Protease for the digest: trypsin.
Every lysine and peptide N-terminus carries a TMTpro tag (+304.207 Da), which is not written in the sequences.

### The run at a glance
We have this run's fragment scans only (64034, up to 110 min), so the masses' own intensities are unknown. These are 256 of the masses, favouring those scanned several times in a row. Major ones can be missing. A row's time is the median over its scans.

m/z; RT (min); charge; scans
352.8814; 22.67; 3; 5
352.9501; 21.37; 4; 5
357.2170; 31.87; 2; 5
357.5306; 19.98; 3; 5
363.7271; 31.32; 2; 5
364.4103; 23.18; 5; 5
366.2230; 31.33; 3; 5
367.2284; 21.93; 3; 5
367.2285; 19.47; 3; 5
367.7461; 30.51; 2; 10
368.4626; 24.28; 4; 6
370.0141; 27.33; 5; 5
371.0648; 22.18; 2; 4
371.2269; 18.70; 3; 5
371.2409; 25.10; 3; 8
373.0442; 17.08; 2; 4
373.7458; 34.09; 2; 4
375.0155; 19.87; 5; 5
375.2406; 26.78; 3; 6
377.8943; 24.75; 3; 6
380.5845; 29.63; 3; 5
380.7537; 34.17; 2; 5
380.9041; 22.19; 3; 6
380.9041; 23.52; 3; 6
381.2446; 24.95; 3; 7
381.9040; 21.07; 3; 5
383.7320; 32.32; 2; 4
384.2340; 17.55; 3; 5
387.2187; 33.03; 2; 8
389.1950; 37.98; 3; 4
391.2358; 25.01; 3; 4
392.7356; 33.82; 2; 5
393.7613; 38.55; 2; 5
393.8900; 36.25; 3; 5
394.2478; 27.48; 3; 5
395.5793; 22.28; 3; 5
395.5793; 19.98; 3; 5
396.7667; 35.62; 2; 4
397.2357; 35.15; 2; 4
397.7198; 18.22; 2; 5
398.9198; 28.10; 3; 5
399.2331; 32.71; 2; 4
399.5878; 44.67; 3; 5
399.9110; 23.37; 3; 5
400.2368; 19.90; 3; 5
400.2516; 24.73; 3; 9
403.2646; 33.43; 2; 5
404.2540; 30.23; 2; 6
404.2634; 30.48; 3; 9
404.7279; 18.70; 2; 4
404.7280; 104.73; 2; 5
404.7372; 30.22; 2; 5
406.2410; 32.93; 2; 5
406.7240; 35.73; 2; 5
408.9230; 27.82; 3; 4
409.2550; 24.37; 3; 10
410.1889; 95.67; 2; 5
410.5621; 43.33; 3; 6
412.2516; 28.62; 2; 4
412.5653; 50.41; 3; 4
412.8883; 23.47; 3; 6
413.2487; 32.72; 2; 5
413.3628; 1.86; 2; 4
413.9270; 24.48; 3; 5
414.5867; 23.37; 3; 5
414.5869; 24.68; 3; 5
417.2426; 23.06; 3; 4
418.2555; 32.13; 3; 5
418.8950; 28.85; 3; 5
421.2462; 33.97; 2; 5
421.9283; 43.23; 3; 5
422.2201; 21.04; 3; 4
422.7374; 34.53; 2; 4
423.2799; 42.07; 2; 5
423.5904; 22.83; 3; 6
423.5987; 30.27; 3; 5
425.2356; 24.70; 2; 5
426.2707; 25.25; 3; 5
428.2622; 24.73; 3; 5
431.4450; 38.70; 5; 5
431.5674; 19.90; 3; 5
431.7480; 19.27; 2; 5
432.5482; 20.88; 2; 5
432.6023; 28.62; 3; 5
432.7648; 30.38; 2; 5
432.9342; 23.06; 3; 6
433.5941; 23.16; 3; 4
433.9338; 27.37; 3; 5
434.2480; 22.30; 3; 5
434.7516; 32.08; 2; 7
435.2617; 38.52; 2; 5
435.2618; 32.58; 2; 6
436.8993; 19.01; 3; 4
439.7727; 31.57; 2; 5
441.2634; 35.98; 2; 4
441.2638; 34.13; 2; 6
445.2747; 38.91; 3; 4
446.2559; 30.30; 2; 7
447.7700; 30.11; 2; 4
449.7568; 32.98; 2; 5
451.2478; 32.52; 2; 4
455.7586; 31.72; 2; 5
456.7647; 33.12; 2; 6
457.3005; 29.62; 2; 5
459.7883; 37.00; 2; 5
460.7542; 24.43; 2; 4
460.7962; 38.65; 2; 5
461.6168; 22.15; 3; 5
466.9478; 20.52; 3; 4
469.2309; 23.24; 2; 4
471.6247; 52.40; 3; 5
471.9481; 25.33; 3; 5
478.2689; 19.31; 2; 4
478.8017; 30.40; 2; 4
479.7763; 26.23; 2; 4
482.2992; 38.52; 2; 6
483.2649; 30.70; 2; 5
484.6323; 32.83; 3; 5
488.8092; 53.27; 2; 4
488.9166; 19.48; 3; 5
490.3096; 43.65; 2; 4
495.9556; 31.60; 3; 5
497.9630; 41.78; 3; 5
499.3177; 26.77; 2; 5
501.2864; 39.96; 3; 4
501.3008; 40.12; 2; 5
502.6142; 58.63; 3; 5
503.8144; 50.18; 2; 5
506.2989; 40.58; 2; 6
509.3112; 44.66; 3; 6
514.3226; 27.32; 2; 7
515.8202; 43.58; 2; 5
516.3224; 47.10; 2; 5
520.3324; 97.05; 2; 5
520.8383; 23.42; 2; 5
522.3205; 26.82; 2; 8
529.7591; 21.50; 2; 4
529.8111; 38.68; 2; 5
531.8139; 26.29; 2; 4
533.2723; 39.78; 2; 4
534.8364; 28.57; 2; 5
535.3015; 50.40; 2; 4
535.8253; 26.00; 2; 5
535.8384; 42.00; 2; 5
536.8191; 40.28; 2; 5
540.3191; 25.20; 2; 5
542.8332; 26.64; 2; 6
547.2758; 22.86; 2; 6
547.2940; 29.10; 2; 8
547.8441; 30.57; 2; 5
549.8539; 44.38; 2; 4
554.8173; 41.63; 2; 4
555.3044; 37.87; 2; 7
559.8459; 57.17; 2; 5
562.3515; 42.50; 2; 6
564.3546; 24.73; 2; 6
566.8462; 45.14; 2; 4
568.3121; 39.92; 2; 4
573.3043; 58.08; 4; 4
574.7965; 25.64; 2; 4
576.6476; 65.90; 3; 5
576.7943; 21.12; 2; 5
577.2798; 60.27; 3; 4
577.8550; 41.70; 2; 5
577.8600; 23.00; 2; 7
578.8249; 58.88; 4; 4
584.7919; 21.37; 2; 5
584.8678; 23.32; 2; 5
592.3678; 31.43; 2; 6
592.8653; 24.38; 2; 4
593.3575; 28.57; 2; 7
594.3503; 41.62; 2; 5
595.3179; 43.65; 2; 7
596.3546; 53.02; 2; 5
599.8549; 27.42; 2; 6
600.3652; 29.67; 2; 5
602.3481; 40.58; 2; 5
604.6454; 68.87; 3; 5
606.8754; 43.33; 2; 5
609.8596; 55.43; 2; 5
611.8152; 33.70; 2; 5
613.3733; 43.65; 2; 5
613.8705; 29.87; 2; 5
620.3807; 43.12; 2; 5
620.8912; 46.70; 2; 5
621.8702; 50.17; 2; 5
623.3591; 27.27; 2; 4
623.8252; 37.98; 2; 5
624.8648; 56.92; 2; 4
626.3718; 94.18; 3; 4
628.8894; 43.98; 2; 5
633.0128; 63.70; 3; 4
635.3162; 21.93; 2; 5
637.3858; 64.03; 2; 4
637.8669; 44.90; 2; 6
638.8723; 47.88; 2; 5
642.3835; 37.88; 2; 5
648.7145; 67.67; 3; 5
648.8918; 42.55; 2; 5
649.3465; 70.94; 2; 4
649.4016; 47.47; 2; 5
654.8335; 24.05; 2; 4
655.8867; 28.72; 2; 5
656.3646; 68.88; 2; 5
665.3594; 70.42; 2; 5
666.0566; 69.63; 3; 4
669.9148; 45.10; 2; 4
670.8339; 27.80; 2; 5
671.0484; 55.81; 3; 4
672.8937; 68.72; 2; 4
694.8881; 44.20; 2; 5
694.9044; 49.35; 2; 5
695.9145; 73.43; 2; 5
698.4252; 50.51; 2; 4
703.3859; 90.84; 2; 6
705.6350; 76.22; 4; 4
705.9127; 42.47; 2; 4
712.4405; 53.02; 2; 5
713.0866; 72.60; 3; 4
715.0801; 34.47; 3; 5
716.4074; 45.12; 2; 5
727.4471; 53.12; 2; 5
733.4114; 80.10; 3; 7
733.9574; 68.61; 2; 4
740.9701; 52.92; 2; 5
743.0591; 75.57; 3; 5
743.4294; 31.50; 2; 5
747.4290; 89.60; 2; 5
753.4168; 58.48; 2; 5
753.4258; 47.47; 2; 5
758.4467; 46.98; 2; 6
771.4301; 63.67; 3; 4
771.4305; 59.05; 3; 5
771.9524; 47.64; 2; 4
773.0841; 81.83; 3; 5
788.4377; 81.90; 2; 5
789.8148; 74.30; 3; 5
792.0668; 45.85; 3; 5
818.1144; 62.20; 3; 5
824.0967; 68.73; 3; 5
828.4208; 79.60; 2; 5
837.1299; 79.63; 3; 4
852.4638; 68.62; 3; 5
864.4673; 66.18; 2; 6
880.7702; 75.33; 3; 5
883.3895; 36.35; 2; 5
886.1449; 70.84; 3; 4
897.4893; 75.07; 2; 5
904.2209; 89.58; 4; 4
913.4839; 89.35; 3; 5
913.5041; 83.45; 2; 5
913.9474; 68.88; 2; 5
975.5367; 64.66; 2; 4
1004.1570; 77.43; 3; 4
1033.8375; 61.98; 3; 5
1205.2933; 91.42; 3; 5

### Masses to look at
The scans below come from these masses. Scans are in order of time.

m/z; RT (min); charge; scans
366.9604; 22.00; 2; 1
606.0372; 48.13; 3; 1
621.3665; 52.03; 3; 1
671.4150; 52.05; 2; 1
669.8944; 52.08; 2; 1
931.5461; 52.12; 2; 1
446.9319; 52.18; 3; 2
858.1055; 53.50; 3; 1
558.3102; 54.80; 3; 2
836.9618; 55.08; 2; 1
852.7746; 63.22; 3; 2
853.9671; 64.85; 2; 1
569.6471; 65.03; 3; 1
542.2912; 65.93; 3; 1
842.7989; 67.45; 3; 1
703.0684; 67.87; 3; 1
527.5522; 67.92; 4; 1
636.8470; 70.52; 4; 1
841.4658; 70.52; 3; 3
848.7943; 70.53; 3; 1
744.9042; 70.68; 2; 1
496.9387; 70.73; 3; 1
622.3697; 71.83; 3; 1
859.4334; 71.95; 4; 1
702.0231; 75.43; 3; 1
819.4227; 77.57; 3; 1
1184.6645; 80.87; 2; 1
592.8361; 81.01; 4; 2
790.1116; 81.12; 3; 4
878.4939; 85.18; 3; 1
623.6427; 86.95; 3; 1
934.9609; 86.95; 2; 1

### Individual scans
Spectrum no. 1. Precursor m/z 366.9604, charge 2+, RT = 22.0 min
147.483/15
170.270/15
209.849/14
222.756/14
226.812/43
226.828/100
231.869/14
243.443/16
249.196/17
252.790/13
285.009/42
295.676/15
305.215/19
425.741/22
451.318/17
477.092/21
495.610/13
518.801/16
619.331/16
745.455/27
Sequences that fit: no confident match

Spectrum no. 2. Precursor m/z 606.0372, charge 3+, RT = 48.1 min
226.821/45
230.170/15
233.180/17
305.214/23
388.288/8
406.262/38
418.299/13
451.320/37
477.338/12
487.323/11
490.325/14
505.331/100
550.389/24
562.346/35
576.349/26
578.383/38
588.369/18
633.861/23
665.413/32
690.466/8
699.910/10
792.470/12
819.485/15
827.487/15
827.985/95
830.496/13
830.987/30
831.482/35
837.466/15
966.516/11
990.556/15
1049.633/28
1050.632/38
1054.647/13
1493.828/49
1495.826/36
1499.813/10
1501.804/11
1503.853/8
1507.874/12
Sequences that fit:
1) IKEGN(+0.98)DVK | 0.98
Annotated peaks: 451.320 = y1+, 550.389 = y2+, 665.413 = y3+, 837.466 = y5+, 966.516 = y6+, 699.910 = y7++, 418.299 = b1+, 490.325 = b3++, 576.349 = b5++, 633.861 = b6++, 305.214 = cleaved tag

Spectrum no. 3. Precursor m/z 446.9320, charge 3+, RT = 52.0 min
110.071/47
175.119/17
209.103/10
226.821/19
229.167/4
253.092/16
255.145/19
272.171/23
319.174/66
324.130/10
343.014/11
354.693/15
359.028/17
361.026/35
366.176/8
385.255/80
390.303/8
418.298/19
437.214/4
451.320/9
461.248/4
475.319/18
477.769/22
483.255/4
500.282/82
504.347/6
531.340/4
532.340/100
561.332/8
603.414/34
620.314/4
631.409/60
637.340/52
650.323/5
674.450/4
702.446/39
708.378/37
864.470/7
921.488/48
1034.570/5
Sequences that fit:
1) IGGVAHDLPR | 0.99
Annotated peaks: 175.119 = y1+, 272.171 = y2+, 385.255 = y3+, 500.282 = y4+, 637.340 = y5+, 319.174 = y5++, 708.378 = y6+, 354.693 = y6++, 864.470 = y8+, 921.488 = y9+, 461.248 = y9++, 418.298 = b1+, 475.319 = b2+, 532.340 = b3+, 631.409 = b4+, 702.446 = b5+, 477.769 = b7++, 255.145 = y2-NH3+, 483.255 = y4-NH3+, 620.314 = y5-NH3+, 390.303 = a1+, 504.347 = a3+, 603.414 = a4+, 674.450 = a5+, 209.103 = int. AH, 253.092 = int. HD, 324.130 = int. AHD, 366.176 = int. HDL, 437.214 = int. AHDL, 110.071 = immonium H

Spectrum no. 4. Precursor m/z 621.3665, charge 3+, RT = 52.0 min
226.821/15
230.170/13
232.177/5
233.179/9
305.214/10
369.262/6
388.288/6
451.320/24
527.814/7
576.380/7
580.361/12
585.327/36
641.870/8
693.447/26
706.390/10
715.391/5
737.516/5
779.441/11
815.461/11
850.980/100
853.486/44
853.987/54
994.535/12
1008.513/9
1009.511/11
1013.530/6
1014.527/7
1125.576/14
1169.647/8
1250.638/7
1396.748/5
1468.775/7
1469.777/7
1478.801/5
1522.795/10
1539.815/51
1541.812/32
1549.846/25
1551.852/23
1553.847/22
Sequences that fit:
1) KMGEDLEK | 0.99
Annotated peaks: 451.320 = y1+, 580.361 = y2+, 693.447 = y3+, 994.535 = y6+, 1125.576 = y7+, 737.516 = b1+, 369.262 = b1++, 527.814 = b4++, 1169.647 = b5+, 585.327 = b5++, 641.870 = b6++, 706.390 = b7++, 305.214 = cleaved tag

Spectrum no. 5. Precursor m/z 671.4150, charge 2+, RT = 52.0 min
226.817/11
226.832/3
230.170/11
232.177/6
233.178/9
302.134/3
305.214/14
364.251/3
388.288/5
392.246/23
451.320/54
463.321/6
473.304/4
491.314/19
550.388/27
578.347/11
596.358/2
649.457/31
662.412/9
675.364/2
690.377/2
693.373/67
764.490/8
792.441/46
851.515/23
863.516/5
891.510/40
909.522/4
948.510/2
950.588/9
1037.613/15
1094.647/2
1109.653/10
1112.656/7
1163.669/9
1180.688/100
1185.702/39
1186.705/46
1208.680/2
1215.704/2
Sequences that fit:
1) SVSDVVK | 0.99
Annotated peaks: 451.320 = y1+, 550.388 = y2+, 649.457 = y3+, 764.490 = y4+, 851.515 = y5+, 950.588 = y6+, 392.246 = b1+, 491.314 = b2+, 578.347 = b3+, 693.373 = b4+, 792.441 = b5+, 891.510 = b6+, 473.304 = b2-H2O+, 675.364 = b4-H2O+, 364.251 = a1+, 463.321 = a2+, 863.516 = a6+, 662.412 = precursor-H2O++, 302.134 = int. VSD, 305.214 = cleaved tag

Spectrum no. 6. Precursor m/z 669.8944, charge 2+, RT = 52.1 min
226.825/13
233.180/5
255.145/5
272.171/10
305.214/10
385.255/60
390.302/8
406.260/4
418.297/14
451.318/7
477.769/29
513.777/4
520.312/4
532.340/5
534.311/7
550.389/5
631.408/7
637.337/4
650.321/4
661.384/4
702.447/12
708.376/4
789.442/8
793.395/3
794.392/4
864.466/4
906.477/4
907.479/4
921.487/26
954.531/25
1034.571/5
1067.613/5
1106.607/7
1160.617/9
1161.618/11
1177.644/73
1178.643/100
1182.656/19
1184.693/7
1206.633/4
Same neutral mass as scan 3, in a different charge state and at about the same time. Shared peaks include that scan's b5+, b7++, y2+, y3+, y5+, y6+, y8+ and y9+.
Sequences that fit:
1) IGGVAHDLPR | 0.99
Annotated peaks: 272.171 = y2+, 385.255 = y3+, 637.337 = y5+, 708.376 = y6+, 864.466 = y8+, 921.487 = y9+, 418.297 = b1+, 532.340 = b3+, 631.408 = b4+, 702.447 = b5+, 954.531 = b7+, 477.769 = b7++, 1067.613 = b8+, 534.311 = b8++, 255.145 = y2-NH3+, 390.302 = a1+, 661.384 = precursor-NH3++, 305.214 = cleaved tag

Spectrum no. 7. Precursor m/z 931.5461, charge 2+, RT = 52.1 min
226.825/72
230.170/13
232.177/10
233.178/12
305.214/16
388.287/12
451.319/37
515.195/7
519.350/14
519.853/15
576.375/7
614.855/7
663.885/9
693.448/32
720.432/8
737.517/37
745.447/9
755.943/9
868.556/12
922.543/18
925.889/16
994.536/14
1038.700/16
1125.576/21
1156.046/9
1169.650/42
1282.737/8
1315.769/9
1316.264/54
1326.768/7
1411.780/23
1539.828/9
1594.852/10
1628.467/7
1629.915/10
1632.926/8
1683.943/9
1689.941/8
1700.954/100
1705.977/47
The same neutral mass as scan 4, in a different charge state and at about the same time. The peaks in common include that scan's b1+, b5+, y1+, y3+, y6+ and y7+.
Sequences that fit:
1) KMGEDLEK | 0.98
Annotated peaks: 451.319 = y1+, 693.448 = y3+, 994.536 = y6+, 1125.576 = y7+, 737.517 = b1+, 868.556 = b2+, 1169.650 = b5+, 1282.737 = b6+, 1411.780 = b7+, 922.543 = precursor-H2O++, 305.214 = cleaved tag

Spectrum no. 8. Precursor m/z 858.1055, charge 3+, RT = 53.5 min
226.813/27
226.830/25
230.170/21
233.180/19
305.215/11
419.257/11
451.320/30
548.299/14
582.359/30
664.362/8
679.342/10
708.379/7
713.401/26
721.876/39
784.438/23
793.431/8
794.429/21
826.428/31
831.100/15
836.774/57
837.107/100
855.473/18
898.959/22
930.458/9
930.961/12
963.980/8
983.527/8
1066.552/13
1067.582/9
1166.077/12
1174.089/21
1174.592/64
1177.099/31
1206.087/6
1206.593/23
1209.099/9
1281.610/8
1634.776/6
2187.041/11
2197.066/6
Sequences that fit:
1) NEMSKEDM(+15.99)QAAMMK | 0.99
Annotated peaks: 451.320 = y1+, 582.359 = y2+, 713.401 = y3+, 784.438 = y4+, 855.473 = y5+, 983.527 = y6+, 419.257 = b1+, 548.299 = b2+, 679.342 = b3+, 664.362 = b6++, 721.876 = b7++, 930.458 = b11++, 836.774 = precursor-CH4SO+++, 305.215 = cleaved tag, 837.107 = precursor-CH4SO+++ isotope, 930.961 = b11++ isotope

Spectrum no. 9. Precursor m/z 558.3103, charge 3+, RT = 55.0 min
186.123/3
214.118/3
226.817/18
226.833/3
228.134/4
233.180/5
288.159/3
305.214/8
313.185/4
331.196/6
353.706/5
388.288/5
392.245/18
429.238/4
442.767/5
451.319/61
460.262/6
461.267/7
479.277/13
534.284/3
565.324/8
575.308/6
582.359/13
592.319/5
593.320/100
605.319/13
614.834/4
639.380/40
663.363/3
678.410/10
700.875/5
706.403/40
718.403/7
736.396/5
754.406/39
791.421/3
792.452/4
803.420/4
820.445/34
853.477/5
Sequences that fit:
1) SSNLNVDGMK | 0.99
Annotated peaks: 451.319 = y1+, 582.359 = y2+, 639.380 = y3+, 754.406 = y4+, 853.477 = y5+, 392.245 = b1+, 479.277 = b2+, 593.320 = b3+, 706.403 = b4+, 820.445 = b5+, 736.396 = y4-H2O+, 461.267 = b2-H2O+, 575.308 = b3-H2O+, 803.420 = b5-NH3+, 565.324 = a3+, 678.410 = a4+, 792.452 = a5+, 186.123 = int. NV-CO, 214.118 = int. NV, 228.134 = int. NL, 305.214 = cleaved tag

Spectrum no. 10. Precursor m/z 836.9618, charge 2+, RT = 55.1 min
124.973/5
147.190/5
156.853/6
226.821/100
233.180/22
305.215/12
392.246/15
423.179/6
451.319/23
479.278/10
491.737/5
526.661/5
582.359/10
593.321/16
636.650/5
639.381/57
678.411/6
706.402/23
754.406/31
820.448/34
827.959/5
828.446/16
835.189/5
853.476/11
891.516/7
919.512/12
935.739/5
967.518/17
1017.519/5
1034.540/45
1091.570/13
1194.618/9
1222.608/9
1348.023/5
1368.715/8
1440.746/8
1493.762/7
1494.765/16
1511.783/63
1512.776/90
The same neutral mass as scan 9, at another charge and at about the same time. The peaks in common include that scan's b3+, b4+, b5+, y1+, y2+, y3+, y4+ and y5+.
Sequences that fit:
1) SSNLNVDGMK | 0.99
Annotated peaks: 451.319 = y1+, 582.359 = y2+, 639.381 = y3+, 754.406 = y4+, 853.476 = y5+, 967.518 = y6+, 392.246 = b1+, 479.278 = b2+, 593.321 = b3+, 706.402 = b4+, 820.448 = b5+, 919.512 = b6+, 1034.540 = b7+, 1091.570 = b8+, 1222.608 = b9+, 1017.519 = b7-NH3+, 678.411 = a4+, 891.516 = a6+, 827.959 = precursor-H2O++, 828.446 = precursor-NH3++, 305.215 = cleaved tag

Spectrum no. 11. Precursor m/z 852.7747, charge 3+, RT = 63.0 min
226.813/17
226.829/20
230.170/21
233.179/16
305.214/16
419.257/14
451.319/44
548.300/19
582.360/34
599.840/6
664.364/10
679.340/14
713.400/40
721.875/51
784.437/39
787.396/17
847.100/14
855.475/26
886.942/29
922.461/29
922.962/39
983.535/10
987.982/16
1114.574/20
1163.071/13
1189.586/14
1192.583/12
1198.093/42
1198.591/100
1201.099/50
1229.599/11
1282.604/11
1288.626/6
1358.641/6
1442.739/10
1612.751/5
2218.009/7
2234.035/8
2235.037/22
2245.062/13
Against scan 8, the neutral mass is about 15.99 Da lighter. Shared peaks include that scan's b6++, b7++, y1+, y2+, y3+, y4+, y5+ and y6+. Moved by the same mass, divided by the ion's charge: that scan's b11++ to 922.461.
Sequences that fit:
1) NEMSKEDMQAAMMK | 0.99
Annotated peaks: 451.319 = y1+, 582.360 = y2+, 713.400 = y3+, 784.437 = y4+, 855.475 = y5+, 983.535 = y6+, 1114.574 = y7+, 1229.599 = y8+, 1358.641 = y9+, 419.257 = b1+, 548.300 = b2+, 679.340 = b3+, 599.840 = b5++, 664.364 = b6++, 1442.739 = b7+, 721.875 = b7++, 787.396 = b8++, 886.942 = b10++, 922.461 = b11++, 987.982 = b12++, 847.100 = precursor-NH3+++, 305.214 = cleaved tag, 922.962 = b11++ isotope

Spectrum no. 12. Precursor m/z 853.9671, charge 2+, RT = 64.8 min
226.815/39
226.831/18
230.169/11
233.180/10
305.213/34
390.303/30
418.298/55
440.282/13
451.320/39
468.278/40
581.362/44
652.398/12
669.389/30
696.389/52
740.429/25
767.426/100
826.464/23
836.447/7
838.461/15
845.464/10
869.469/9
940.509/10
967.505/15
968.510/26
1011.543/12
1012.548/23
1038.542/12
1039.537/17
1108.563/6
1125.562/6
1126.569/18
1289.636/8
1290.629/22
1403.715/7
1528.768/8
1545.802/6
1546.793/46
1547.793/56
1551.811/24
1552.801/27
Sequences that fit:
1) IYDAAEASMK | 0.99
Annotated peaks: 451.320 = y1+, 669.389 = y3+, 740.429 = y4+, 869.469 = y5+, 940.509 = y6+, 1011.543 = y7+, 1126.569 = y8+, 1289.636 = y9+, 418.298 = b1+, 581.362 = b2+, 696.389 = b3+, 767.426 = b4+, 838.461 = b5+, 967.505 = b6+, 1038.542 = b7+, 1108.563 = y8-H2O+, 390.303 = a1+, 305.213 = cleaved tag

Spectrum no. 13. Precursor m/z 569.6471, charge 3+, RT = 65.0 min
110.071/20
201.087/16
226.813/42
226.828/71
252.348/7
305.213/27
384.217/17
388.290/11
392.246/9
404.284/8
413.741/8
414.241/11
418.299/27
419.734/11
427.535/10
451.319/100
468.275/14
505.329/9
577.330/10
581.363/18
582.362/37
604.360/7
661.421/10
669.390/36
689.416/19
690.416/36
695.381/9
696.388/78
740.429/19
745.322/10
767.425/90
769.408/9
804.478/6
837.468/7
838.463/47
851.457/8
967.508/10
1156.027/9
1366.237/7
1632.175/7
Same neutral mass as scan 12, at another charge and at about the same time. The peaks in common include scan 12's b2+, b3+, b4+, b5+, b6+, y1+, y3+ and y4+.
Sequences that fit:
1) IYDAAEASMK | 0.99
Annotated peaks: 451.319 = y1+, 582.362 = y2+, 669.390 = y3+, 740.429 = y4+, 418.299 = b1+, 581.363 = b2+, 696.388 = b3+, 767.425 = b4+, 838.463 = b5+, 967.508 = b6+, 851.457 = y5-H2O+, 201.087 = int. AE, 305.213 = cleaved tag

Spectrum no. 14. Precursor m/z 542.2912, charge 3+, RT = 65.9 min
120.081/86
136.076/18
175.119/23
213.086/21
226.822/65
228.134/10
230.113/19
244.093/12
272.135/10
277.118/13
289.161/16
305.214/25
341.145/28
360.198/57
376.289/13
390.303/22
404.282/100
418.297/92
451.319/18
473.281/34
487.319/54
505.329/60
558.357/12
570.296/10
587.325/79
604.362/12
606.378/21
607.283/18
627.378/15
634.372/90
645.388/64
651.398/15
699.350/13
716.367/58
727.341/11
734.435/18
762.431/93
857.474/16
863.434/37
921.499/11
Sequences that fit:
1) LSEQFENLANR | 0.99
Annotated peaks: 175.119 = y1+, 289.161 = y2+, 360.198 = y3+, 473.281 = y4+, 587.325 = y5+, 716.367 = y6+, 863.434 = y7+, 418.297 = b1+, 505.329 = b2+, 634.372 = b3+, 762.431 = b4+, 272.135 = y2-NH3+, 570.296 = y5-NH3+, 487.319 = b2-H2O+, 390.303 = a1+, 606.378 = a3+, 734.435 = a4+, 228.134 = int. NL, 244.093 = int. EN, 277.118 = int. FE, 120.081 = immonium F, 305.214 = cleaved tag

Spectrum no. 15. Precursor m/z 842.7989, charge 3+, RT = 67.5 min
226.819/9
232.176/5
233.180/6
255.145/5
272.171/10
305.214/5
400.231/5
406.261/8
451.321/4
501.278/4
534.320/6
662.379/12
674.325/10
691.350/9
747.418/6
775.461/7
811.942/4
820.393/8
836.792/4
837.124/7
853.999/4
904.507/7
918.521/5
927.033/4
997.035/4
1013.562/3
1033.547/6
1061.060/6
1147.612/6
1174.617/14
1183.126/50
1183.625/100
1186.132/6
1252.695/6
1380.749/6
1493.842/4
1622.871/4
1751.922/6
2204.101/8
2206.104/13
Sequences that fit:
1) TQQIEELQKEW(+3.99)TQPR | 0.90
Annotated peaks: 272.171 = y2+, 400.231 = y3+, 501.278 = y4+, 691.350 = y5+, 820.393 = y6+, 1252.695 = y7+, 1380.749 = y8+, 1493.842 = y9+, 747.418 = y9++, 1622.871 = y10+, 811.942 = y10++, 1751.922 = y11+, 997.035 = y13++, 1061.060 = y14++, 406.261 = b1+, 534.320 = b2+, 662.379 = b3+, 775.461 = b4+, 904.507 = b5+, 1033.547 = b6+, 853.999 = b9++, 918.521 = b10++, 1013.562 = b11++, 255.145 = y2-NH3+, 674.325 = y5-NH3+, 836.792 = precursor-H2O+++, 837.124 = precursor-NH3+++, 305.214 = cleaved tag

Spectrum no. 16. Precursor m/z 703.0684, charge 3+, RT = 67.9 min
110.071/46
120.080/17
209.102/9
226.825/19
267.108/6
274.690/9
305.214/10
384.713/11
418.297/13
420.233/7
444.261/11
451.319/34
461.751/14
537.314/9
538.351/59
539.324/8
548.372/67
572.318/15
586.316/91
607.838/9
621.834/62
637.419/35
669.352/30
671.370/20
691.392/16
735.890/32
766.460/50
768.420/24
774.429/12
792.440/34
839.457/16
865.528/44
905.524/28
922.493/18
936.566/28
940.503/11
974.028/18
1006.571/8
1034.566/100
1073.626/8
Sequences that fit:
1) LSGETLEHAVEVSK | 0.99
Annotated peaks: 451.319 = y1+, 538.351 = y2+, 637.419 = y3+, 766.460 = y4+, 865.528 = y5+, 936.566 = y6+, 1073.626 = y7+, 537.314 = y7++, 418.297 = b1+, 691.392 = b4+, 792.440 = b5+, 905.524 = b6+, 1034.566 = b7+, 586.316 = b8++, 621.834 = b9++, 671.370 = b10++, 735.890 = b11++, 774.429 = b5-H2O+, 1006.571 = a7+, 209.102 = int. HA, 267.108 = int. EH, 110.071 = immonium H, 305.214 = cleaved tag
Apparently also in the isolation window: GYSGVATFVNEEPK, 3+, precursor 702.72. Ions: 548.372 = y2+, 669.352 = b4+, 768.420 = b5+, 839.457 = b6+, 940.503 = b7+

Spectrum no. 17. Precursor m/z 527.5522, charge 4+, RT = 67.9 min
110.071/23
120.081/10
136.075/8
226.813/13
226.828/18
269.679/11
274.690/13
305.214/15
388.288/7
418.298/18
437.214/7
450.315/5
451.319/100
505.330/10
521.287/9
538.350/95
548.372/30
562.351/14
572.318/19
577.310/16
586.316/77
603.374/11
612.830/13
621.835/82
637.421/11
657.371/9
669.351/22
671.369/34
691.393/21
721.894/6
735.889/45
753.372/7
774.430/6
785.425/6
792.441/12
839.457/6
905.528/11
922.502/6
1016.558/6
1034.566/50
The same neutral mass as scan 16, at another charge and at about the same time. Recurring here: scan 16's b7+, b8++, b9++, b10++, b11++, y1+, y2+ and y3+.
Sequences that fit:
1) LSGETLEHAVEVSK | 0.99
Annotated peaks: 451.319 = y1+, 538.350 = y2+, 269.679 = y2++, 637.421 = y3+, 418.298 = b1+, 505.330 = b2+, 562.351 = b3+, 691.393 = b4+, 792.441 = b5+, 905.528 = b6+, 1034.566 = b7+, 586.316 = b8++, 621.835 = b9++, 671.369 = b10++, 735.889 = b11++, 785.425 = b12++, 774.430 = b5-H2O+, 1016.558 = b7-H2O+, 577.310 = b8-H2O++, 612.830 = b9-H2O++, 437.214 = int. EHAV, 110.071 = immonium H, 305.214 = cleaved tag

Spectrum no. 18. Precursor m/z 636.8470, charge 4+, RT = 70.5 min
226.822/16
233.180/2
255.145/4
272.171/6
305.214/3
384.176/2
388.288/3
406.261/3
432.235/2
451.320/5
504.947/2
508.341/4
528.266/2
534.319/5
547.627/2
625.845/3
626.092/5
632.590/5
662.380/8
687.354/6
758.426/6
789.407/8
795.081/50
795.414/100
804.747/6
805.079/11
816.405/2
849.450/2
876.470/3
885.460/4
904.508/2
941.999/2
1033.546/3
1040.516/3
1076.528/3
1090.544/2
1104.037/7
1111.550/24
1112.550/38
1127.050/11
Compared with scan 15, this peptide measures about 17.98 Da heavier. Recurring here: that scan's b1+, b2+, b3+, b5+ and y2+.
Sequences that fit:
1) TQQIEELQKEWTQPR with a sodium ion in place of a proton (+21.982 Da); the site is not settled | 0.90
Annotated peaks: 272.171 = y2+, 687.354 = y5+, 816.405 = y6+, 547.627 = y10+++, 885.460 = y11++, 941.999 = y12++, 406.261 = b1+, 534.319 = b2+, 662.380 = b3+, 904.508 = b5+, 255.145 = y2-NH3+, 758.426 = b4-NH3+, 632.590 = precursor-NH3++++, 305.214 = cleaved tag

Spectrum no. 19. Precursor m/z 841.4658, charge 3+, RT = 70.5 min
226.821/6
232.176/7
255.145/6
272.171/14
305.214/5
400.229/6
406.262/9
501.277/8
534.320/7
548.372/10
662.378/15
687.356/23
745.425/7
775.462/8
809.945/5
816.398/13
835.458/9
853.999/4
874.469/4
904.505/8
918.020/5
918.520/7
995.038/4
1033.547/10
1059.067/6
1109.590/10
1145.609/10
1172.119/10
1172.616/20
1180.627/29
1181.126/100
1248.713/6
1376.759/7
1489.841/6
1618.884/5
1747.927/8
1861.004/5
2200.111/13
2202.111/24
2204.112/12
Relative to scan 15, this peptide measures about 4.00 Da lighter. The peaks in common include that scan's b4+, b5+, b6+, b9++, b10++, y2+, y3+ and y4+. Shifted by that mass, divided by the ion's charge: scan 15's y5+ to 687.356, y6+ to 816.398, y8+ to 1376.759, y9+ to 1489.841, y9++ to 745.425.
Sequences that fit:
1) TQQIEELQKEWTQPR | 0.99
Annotated peaks: 272.171 = y2+, 400.229 = y3+, 501.277 = y4+, 687.356 = y5+, 816.398 = y6+, 1376.759 = y8+, 1489.841 = y9+, 745.425 = y9++, 1618.884 = y10+, 809.945 = y10++, 1747.927 = y11+, 874.469 = y11++, 1861.004 = y12+, 995.038 = y13++, 1059.067 = y14++, 406.262 = b1+, 534.320 = b2+, 662.378 = b3+, 775.462 = b4+, 904.505 = b5+, 1033.547 = b6+, 853.999 = b9++, 918.520 = b10++, 255.145 = y2-NH3+, 835.458 = precursor-H2O+++, 305.214 = cleaved tag

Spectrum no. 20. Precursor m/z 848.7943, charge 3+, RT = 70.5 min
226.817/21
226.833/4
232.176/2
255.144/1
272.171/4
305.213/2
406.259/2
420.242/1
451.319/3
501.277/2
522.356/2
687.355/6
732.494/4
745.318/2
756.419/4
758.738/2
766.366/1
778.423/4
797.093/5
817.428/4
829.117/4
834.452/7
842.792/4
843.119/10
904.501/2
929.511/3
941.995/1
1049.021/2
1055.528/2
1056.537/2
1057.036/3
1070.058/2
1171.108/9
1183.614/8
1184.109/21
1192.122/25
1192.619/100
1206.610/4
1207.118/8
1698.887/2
Sequences that fit:
1) TQQIEELQKEWTQPR and a sodium ion in place of a proton (+21.982 Da), position not fixed by the fragments | 0.40
Annotated peaks: 272.171 = y2+, 501.277 = y4+, 687.355 = y5+, 756.419 = y9++, 941.995 = y12++, 1070.058 = y14++, 406.259 = b1+, 904.501 = b5+, 929.511 = b10++, 255.144 = y2-NH3+, 842.792 = precursor-H2O+++, 843.119 = precursor-NH3+++, 305.213 = cleaved tag

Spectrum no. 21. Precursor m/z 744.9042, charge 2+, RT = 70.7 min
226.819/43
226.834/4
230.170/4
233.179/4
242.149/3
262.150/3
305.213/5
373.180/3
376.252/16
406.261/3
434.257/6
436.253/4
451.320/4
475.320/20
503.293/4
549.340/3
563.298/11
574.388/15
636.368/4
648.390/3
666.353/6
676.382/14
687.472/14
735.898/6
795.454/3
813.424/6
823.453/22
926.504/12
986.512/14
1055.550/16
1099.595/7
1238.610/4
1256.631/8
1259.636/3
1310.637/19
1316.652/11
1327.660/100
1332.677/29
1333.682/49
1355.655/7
Sequences that fit:
1) EELFYLQSR | 0.90
2) EEIFYLQSR | 0.05
The I/L forms fit the peaks equally well.
Annotated peaks (first sequence): 262.150 = y2+, 503.293 = y4+, 666.353 = y5+, 813.424 = y6+, 926.504 = y7+, 1055.550 = y8+, 434.257 = b1+, 563.298 = b2+, 676.382 = b3+, 823.453 = b4+, 986.512 = b5+, 1099.595 = b6+, 373.180 = y3-NH3+, 406.261 = a1+, 648.390 = a3+, 795.454 = a4+, 735.898 = precursor-H2O++, 305.213 = cleaved tag

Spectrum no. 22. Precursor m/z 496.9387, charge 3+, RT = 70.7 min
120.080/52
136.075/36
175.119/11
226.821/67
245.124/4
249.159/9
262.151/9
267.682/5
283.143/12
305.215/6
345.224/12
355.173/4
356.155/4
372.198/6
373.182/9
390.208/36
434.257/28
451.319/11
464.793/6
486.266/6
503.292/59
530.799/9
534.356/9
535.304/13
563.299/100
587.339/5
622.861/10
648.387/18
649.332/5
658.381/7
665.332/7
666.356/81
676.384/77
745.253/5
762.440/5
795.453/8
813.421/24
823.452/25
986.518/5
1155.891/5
Same neutral mass as scan 21, in a different charge state and at about the same time. Recurring here: scan 21's b2+, b3+, b4+, b5+, y2+, y4+, y5+ and y6+.
Sequences that fit:
1) EELFYLQSR | 0.90
2) EEIFYLQSR | 0.05
The I/L forms fit the peaks equally well.
Annotated peaks (first sequence): 175.119 = y1+, 262.151 = y2+, 390.208 = y3+, 503.292 = y4+, 666.356 = y5+, 813.421 = y6+, 434.257 = b1+, 563.299 = b2+, 676.384 = b3+, 823.452 = b4+, 986.518 = b5+, 245.124 = y2-NH3+, 372.198 = y3-H2O+, 373.182 = y3-NH3+, 486.266 = y4-NH3+, 649.332 = y5-NH3+, 535.304 = a2+, 648.387 = a3+, 795.453 = a4+, 120.080 = immonium F, 136.075 = immonium Y, 305.215 = cleaved tag

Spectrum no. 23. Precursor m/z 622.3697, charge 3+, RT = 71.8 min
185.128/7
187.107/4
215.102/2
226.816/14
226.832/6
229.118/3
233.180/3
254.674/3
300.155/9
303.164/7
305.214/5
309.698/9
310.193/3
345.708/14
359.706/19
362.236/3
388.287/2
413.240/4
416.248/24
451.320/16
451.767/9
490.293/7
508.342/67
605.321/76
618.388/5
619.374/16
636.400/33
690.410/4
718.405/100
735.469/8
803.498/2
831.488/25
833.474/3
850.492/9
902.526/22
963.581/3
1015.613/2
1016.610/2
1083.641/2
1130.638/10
Sequences that fit:
1) GQDIIALDVQGK | 0.99
Annotated peaks: 451.320 = y1+, 508.342 = y2+, 254.674 = y2++, 636.400 = y3+, 735.469 = y4+, 850.492 = y5+, 963.581 = y6+, 362.236 = b1+, 490.293 = b2+, 605.321 = b3+, 718.405 = b4+, 831.488 = b5+, 902.526 = b6+, 1015.613 = b7+, 1130.638 = b8+, 618.388 = y3-H2O+, 619.374 = y3-NH3+, 310.193 = y3-NH3++, 833.474 = y5-NH3+, 1016.610 = y7-H2O+, 690.410 = a4+, 803.498 = a5+, 185.128 = int. IA, 187.107 = int. DV-CO, 215.102 = int. DV, 229.118 = int. DI, 300.155 = int. ALD, 413.240 = int. DIIA, 305.214 = cleaved tag

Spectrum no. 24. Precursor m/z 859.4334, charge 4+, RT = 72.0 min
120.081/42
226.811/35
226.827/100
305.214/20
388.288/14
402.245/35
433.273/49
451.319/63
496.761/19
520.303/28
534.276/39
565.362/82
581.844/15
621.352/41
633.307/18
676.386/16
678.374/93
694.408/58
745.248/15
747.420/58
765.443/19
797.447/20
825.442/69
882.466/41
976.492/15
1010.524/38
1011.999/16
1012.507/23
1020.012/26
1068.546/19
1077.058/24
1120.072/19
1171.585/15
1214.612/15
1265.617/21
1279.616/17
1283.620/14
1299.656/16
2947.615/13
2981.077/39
Sequences that fit:
1) QSTGFGQGESISTMGLHLQYENAENK | 0.99
Annotated peaks: 451.319 = y1+, 565.362 = y2+, 694.408 = y3+, 765.443 = y4+, 1171.585 = y7+, 1299.656 = y8+, 976.492 = y14++, 1020.012 = y15++, 1120.072 = y17++, 433.273 = b1+, 520.303 = b2+, 621.352 = b3+, 678.374 = b4+, 825.442 = b5+, 882.466 = b6+, 1010.524 = b7+, 1283.620 = b10+, 1011.999 = b17++, 1068.546 = b18++, 1265.617 = b10-H2O+, 797.447 = a5+, 120.081 = immonium F, 305.214 = cleaved tag, 1012.507 = b17++ isotope

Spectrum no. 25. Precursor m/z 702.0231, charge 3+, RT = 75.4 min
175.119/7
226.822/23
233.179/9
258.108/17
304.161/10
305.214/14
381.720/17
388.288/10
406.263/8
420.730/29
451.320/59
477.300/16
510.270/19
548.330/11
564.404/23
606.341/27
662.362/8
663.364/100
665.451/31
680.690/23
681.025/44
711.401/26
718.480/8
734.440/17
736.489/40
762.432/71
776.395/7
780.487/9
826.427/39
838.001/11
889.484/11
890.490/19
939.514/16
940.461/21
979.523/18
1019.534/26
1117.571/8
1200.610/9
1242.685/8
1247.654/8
Sequences that fit:
1) RYTDM(+15.99)PMLVMLEER | 0.85
Annotated peaks: 175.119 = y1+, 304.161 = y2+, 776.395 = y6+, 889.484 = y7+, 1117.571 = y9+, 420.730 = b4++, 1200.610 = y10-CH4SO+, 680.690 = precursor-CH4SO+++, 305.214 = cleaved tag, 681.025 = precursor-CH4SO+++ isotope

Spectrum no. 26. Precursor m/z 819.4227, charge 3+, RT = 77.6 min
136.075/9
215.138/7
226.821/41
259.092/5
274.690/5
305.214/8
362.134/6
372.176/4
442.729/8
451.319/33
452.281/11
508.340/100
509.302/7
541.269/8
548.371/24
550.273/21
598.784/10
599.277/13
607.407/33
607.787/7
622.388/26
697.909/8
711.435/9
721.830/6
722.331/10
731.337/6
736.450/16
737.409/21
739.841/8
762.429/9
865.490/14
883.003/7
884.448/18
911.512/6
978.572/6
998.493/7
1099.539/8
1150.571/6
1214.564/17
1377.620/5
Sequences that fit:
1) FGIDM(+15.99)NTDYTLEEVGK | 0.99
Annotated peaks: 451.319 = y1+, 508.340 = y2+, 607.407 = y3+, 736.450 = y4+, 865.490 = y5+, 978.572 = y6+, 452.281 = b1+, 509.302 = b2+, 622.388 = b3+, 737.409 = b4+, 884.448 = b5+, 998.493 = b6+, 1099.539 = b7+, 1214.564 = b8+, 1377.620 = b9+, 1150.571 = b8-CH4SO+, 215.138 = int. TL, 259.092 = int. EE, 372.176 = int. LEE, 136.075 = immonium Y, 305.214 = cleaved tag

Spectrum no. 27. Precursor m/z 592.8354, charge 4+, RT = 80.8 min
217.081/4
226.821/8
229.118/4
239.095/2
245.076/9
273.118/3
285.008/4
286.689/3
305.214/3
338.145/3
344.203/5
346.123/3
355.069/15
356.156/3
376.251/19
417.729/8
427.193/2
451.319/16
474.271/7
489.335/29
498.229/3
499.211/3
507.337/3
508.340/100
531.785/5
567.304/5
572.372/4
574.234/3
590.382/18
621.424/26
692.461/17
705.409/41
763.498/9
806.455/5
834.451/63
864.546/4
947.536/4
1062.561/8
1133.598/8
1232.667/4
Sequences that fit:
1) AITDELDAVGNTTAAIGK | 0.99
Annotated peaks: 451.319 = y1+, 508.340 = y2+, 621.424 = y3+, 692.461 = y4+, 763.498 = y5+, 864.546 = y6+, 376.251 = b1+, 489.335 = b2+, 590.382 = b3+, 705.409 = b4+, 834.451 = b5+, 947.536 = b6+, 1062.561 = b7+, 1133.598 = b8+, 1232.667 = b9+, 572.372 = b3-H2O+, 806.455 = a5+, 217.081 = int. TD, 229.118 = int. LD, 245.076 = int. DE, 273.118 = int. GNT, 346.123 = int. TDE, 305.214 = cleaved tag

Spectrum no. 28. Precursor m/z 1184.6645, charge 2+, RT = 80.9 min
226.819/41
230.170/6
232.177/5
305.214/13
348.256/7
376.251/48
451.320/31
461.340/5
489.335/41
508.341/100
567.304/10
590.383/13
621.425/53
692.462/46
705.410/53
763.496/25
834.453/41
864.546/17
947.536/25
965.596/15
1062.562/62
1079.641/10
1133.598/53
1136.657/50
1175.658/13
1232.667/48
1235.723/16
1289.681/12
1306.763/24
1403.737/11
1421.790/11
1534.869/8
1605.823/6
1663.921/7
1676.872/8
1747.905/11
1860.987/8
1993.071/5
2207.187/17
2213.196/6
The same neutral mass as scan 27, in a different charge state and at about the same time. The peaks in common include that scan's b8+, b9+, y1+, y2+, y3+, y4+, y5+ and y6+.
Sequences that fit:
1) AITDELDAVGNTTAAIGK | 0.99
Annotated peaks: 451.320 = y1+, 508.341 = y2+, 621.425 = y3+, 692.462 = y4+, 763.496 = y5+, 864.546 = y6+, 965.596 = y7+, 1079.641 = y8+, 1136.657 = y9+, 1235.723 = y10+, 1306.763 = y11+, 1421.790 = y12+, 1534.869 = y13+, 1663.921 = y14+, 1993.071 = y17+, 376.251 = b1+, 489.335 = b2+, 590.383 = b3+, 705.410 = b4+, 834.453 = b5+, 947.536 = b6+, 1062.562 = b7+, 1133.598 = b8+, 1232.667 = b9+, 1289.681 = b10+, 1403.737 = b11+, 1605.823 = b13+, 1676.872 = b14+, 1747.905 = b15+, 1860.987 = b16+, 348.256 = a1+, 461.340 = a2+, 1175.658 = precursor-H2O++, 305.214 = cleaved tag

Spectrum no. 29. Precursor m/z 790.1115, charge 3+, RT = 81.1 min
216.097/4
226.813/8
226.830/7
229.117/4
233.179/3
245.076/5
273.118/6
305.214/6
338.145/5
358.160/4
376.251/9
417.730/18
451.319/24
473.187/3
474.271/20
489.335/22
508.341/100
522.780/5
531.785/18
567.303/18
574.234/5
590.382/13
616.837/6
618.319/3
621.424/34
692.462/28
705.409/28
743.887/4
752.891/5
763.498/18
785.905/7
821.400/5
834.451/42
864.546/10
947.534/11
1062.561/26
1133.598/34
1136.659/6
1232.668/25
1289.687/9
The same neutral mass as scan 27, at another charge and at about the same time. Shared peaks include that scan's b8+, b9+, y1+, y2+, y3+, y4+, y5+ and y6+.
Sequences that fit:
1) AITDELDAVGNTTAAIGK | 0.99
Annotated peaks: 451.319 = y1+, 508.341 = y2+, 621.424 = y3+, 692.462 = y4+, 763.498 = y5+, 864.546 = y6+, 1136.659 = y9+, 376.251 = b1+, 489.335 = b2+, 590.382 = b3+, 705.409 = b4+, 834.451 = b5+, 947.534 = b6+, 1062.561 = b7+, 1133.598 = b8+, 1232.668 = b9+, 1289.687 = b10+, 216.097 = int. NT, 229.117 = int. LD, 245.076 = int. DE, 273.118 = int. GNT, 358.160 = int. DEL, 473.187 = int. DELD, 305.214 = cleaved tag

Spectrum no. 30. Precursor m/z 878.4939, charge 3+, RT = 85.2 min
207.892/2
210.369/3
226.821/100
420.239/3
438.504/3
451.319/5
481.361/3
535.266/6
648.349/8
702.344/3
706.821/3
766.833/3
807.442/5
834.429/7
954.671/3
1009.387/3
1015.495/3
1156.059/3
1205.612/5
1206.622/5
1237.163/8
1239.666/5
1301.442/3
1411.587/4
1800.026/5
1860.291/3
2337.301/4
Sequences that fit:
1) DDLWPFLETEEAKK | 0.90
Annotated peaks: 451.319 = y1+, 1800.026 = y10+, 420.239 = b1+, 535.266 = b2+, 648.349 = b3+, 834.429 = b4+

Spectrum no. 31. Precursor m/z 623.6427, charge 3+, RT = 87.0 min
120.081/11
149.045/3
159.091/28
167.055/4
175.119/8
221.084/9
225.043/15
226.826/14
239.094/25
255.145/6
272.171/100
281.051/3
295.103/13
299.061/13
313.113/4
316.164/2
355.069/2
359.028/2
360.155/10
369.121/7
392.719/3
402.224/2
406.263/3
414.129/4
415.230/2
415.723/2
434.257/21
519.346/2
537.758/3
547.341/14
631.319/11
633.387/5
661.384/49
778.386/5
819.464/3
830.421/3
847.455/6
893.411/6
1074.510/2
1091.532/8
Sequences that fit:
1) ELNWEDFPFDPR | 0.99
Annotated peaks: 175.119 = y1+, 272.171 = y2+, 631.319 = y5+, 316.164 = y5++, 778.386 = y6+, 893.411 = y7+, 434.257 = b1+, 547.341 = b2+, 661.384 = b3+, 847.455 = b4+, 1091.532 = b6+, 255.145 = y2-NH3+, 1074.510 = b6-NH3+, 406.263 = a1+, 519.346 = a2+, 633.387 = a3+, 819.464 = a4+, 360.155 = int. DFP, 120.081 = immonium F, 159.091 = immonium W

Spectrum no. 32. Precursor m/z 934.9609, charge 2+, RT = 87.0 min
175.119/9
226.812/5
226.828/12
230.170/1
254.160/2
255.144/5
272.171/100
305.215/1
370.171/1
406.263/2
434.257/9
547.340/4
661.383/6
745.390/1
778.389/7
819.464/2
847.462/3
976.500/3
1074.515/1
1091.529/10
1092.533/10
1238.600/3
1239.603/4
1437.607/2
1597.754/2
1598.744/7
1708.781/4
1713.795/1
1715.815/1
Same neutral mass as scan 31, at another charge and at about the same time. Shared peaks include that scan's b1+, b2+, b3+, b4+, b6+, y1+, y2+ and y6+.
Sequences that fit:
1) ELNWEDFPFDPR | 0.99
Annotated peaks: 175.119 = y1+, 272.171 = y2+, 778.389 = y6+, 434.257 = b1+, 547.340 = b2+, 661.383 = b3+, 847.462 = b4+, 976.500 = b5+, 1091.529 = b6+, 1238.600 = b7+, 1597.754 = b10+, 254.160 = y2-H2O+, 255.144 = y2-NH3+, 370.171 = y3-NH3+, 406.263 = a1+, 819.464 = a4+, 305.215 = cleaved tag, 1092.533 = b6+ isotope, 1239.603 = b7+ isotope

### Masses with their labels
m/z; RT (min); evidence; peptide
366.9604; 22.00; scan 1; no label
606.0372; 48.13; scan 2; IKEGN(+0.98)DVK
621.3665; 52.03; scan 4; KMGEDLEK
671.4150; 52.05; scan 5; SVSDVVK
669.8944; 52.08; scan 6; IGGVAHDLPR
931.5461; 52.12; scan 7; KMGEDLEK
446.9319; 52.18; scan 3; IGGVAHDLPR
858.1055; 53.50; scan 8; NEMSKEDM(+15.99)QAAMMK
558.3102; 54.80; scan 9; SSNLNVDGMK
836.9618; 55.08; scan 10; SSNLNVDGMK
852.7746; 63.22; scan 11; NEMSKEDMQAAMMK
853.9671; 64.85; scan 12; IYDAAEASMK
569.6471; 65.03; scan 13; IYDAAEASMK
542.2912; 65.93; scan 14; LSEQFENLANR
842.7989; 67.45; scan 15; TQQIEELQKEW(+3.99)TQPR
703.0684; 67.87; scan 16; LSGETLEHAVEVSK
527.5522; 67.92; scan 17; LSGETLEHAVEVSK
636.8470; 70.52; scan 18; TQQIEELQKEWTQPR with a sodium ion in place of a proton (+21.982 Da); the site is not settled
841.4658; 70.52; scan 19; TQQIEELQKEWTQPR
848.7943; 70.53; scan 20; TQQIEELQKEWTQPR and a sodium ion in place of a proton (+21.982 Da), position not fixed by the fragments (only a guess)
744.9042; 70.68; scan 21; EELFYLQSR
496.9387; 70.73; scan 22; EELFYLQSR
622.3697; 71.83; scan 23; GQDIIALDVQGK
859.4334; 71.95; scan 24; QSTGFGQGESISTMGLHLQYENAENK
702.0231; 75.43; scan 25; RYTDM(+15.99)PMLVMLEER
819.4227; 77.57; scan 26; FGIDM(+15.99)NTDYTLEEVGK
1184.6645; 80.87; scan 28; AITDELDAVGNTTAAIGK
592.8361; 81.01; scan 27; AITDELDAVGNTTAAIGK
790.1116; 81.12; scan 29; AITDELDAVGNTTAAIGK
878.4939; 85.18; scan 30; DDLWPFLETEEAKK
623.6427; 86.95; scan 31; ELNWEDFPFDPR
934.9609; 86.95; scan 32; ELNWEDFPFDPR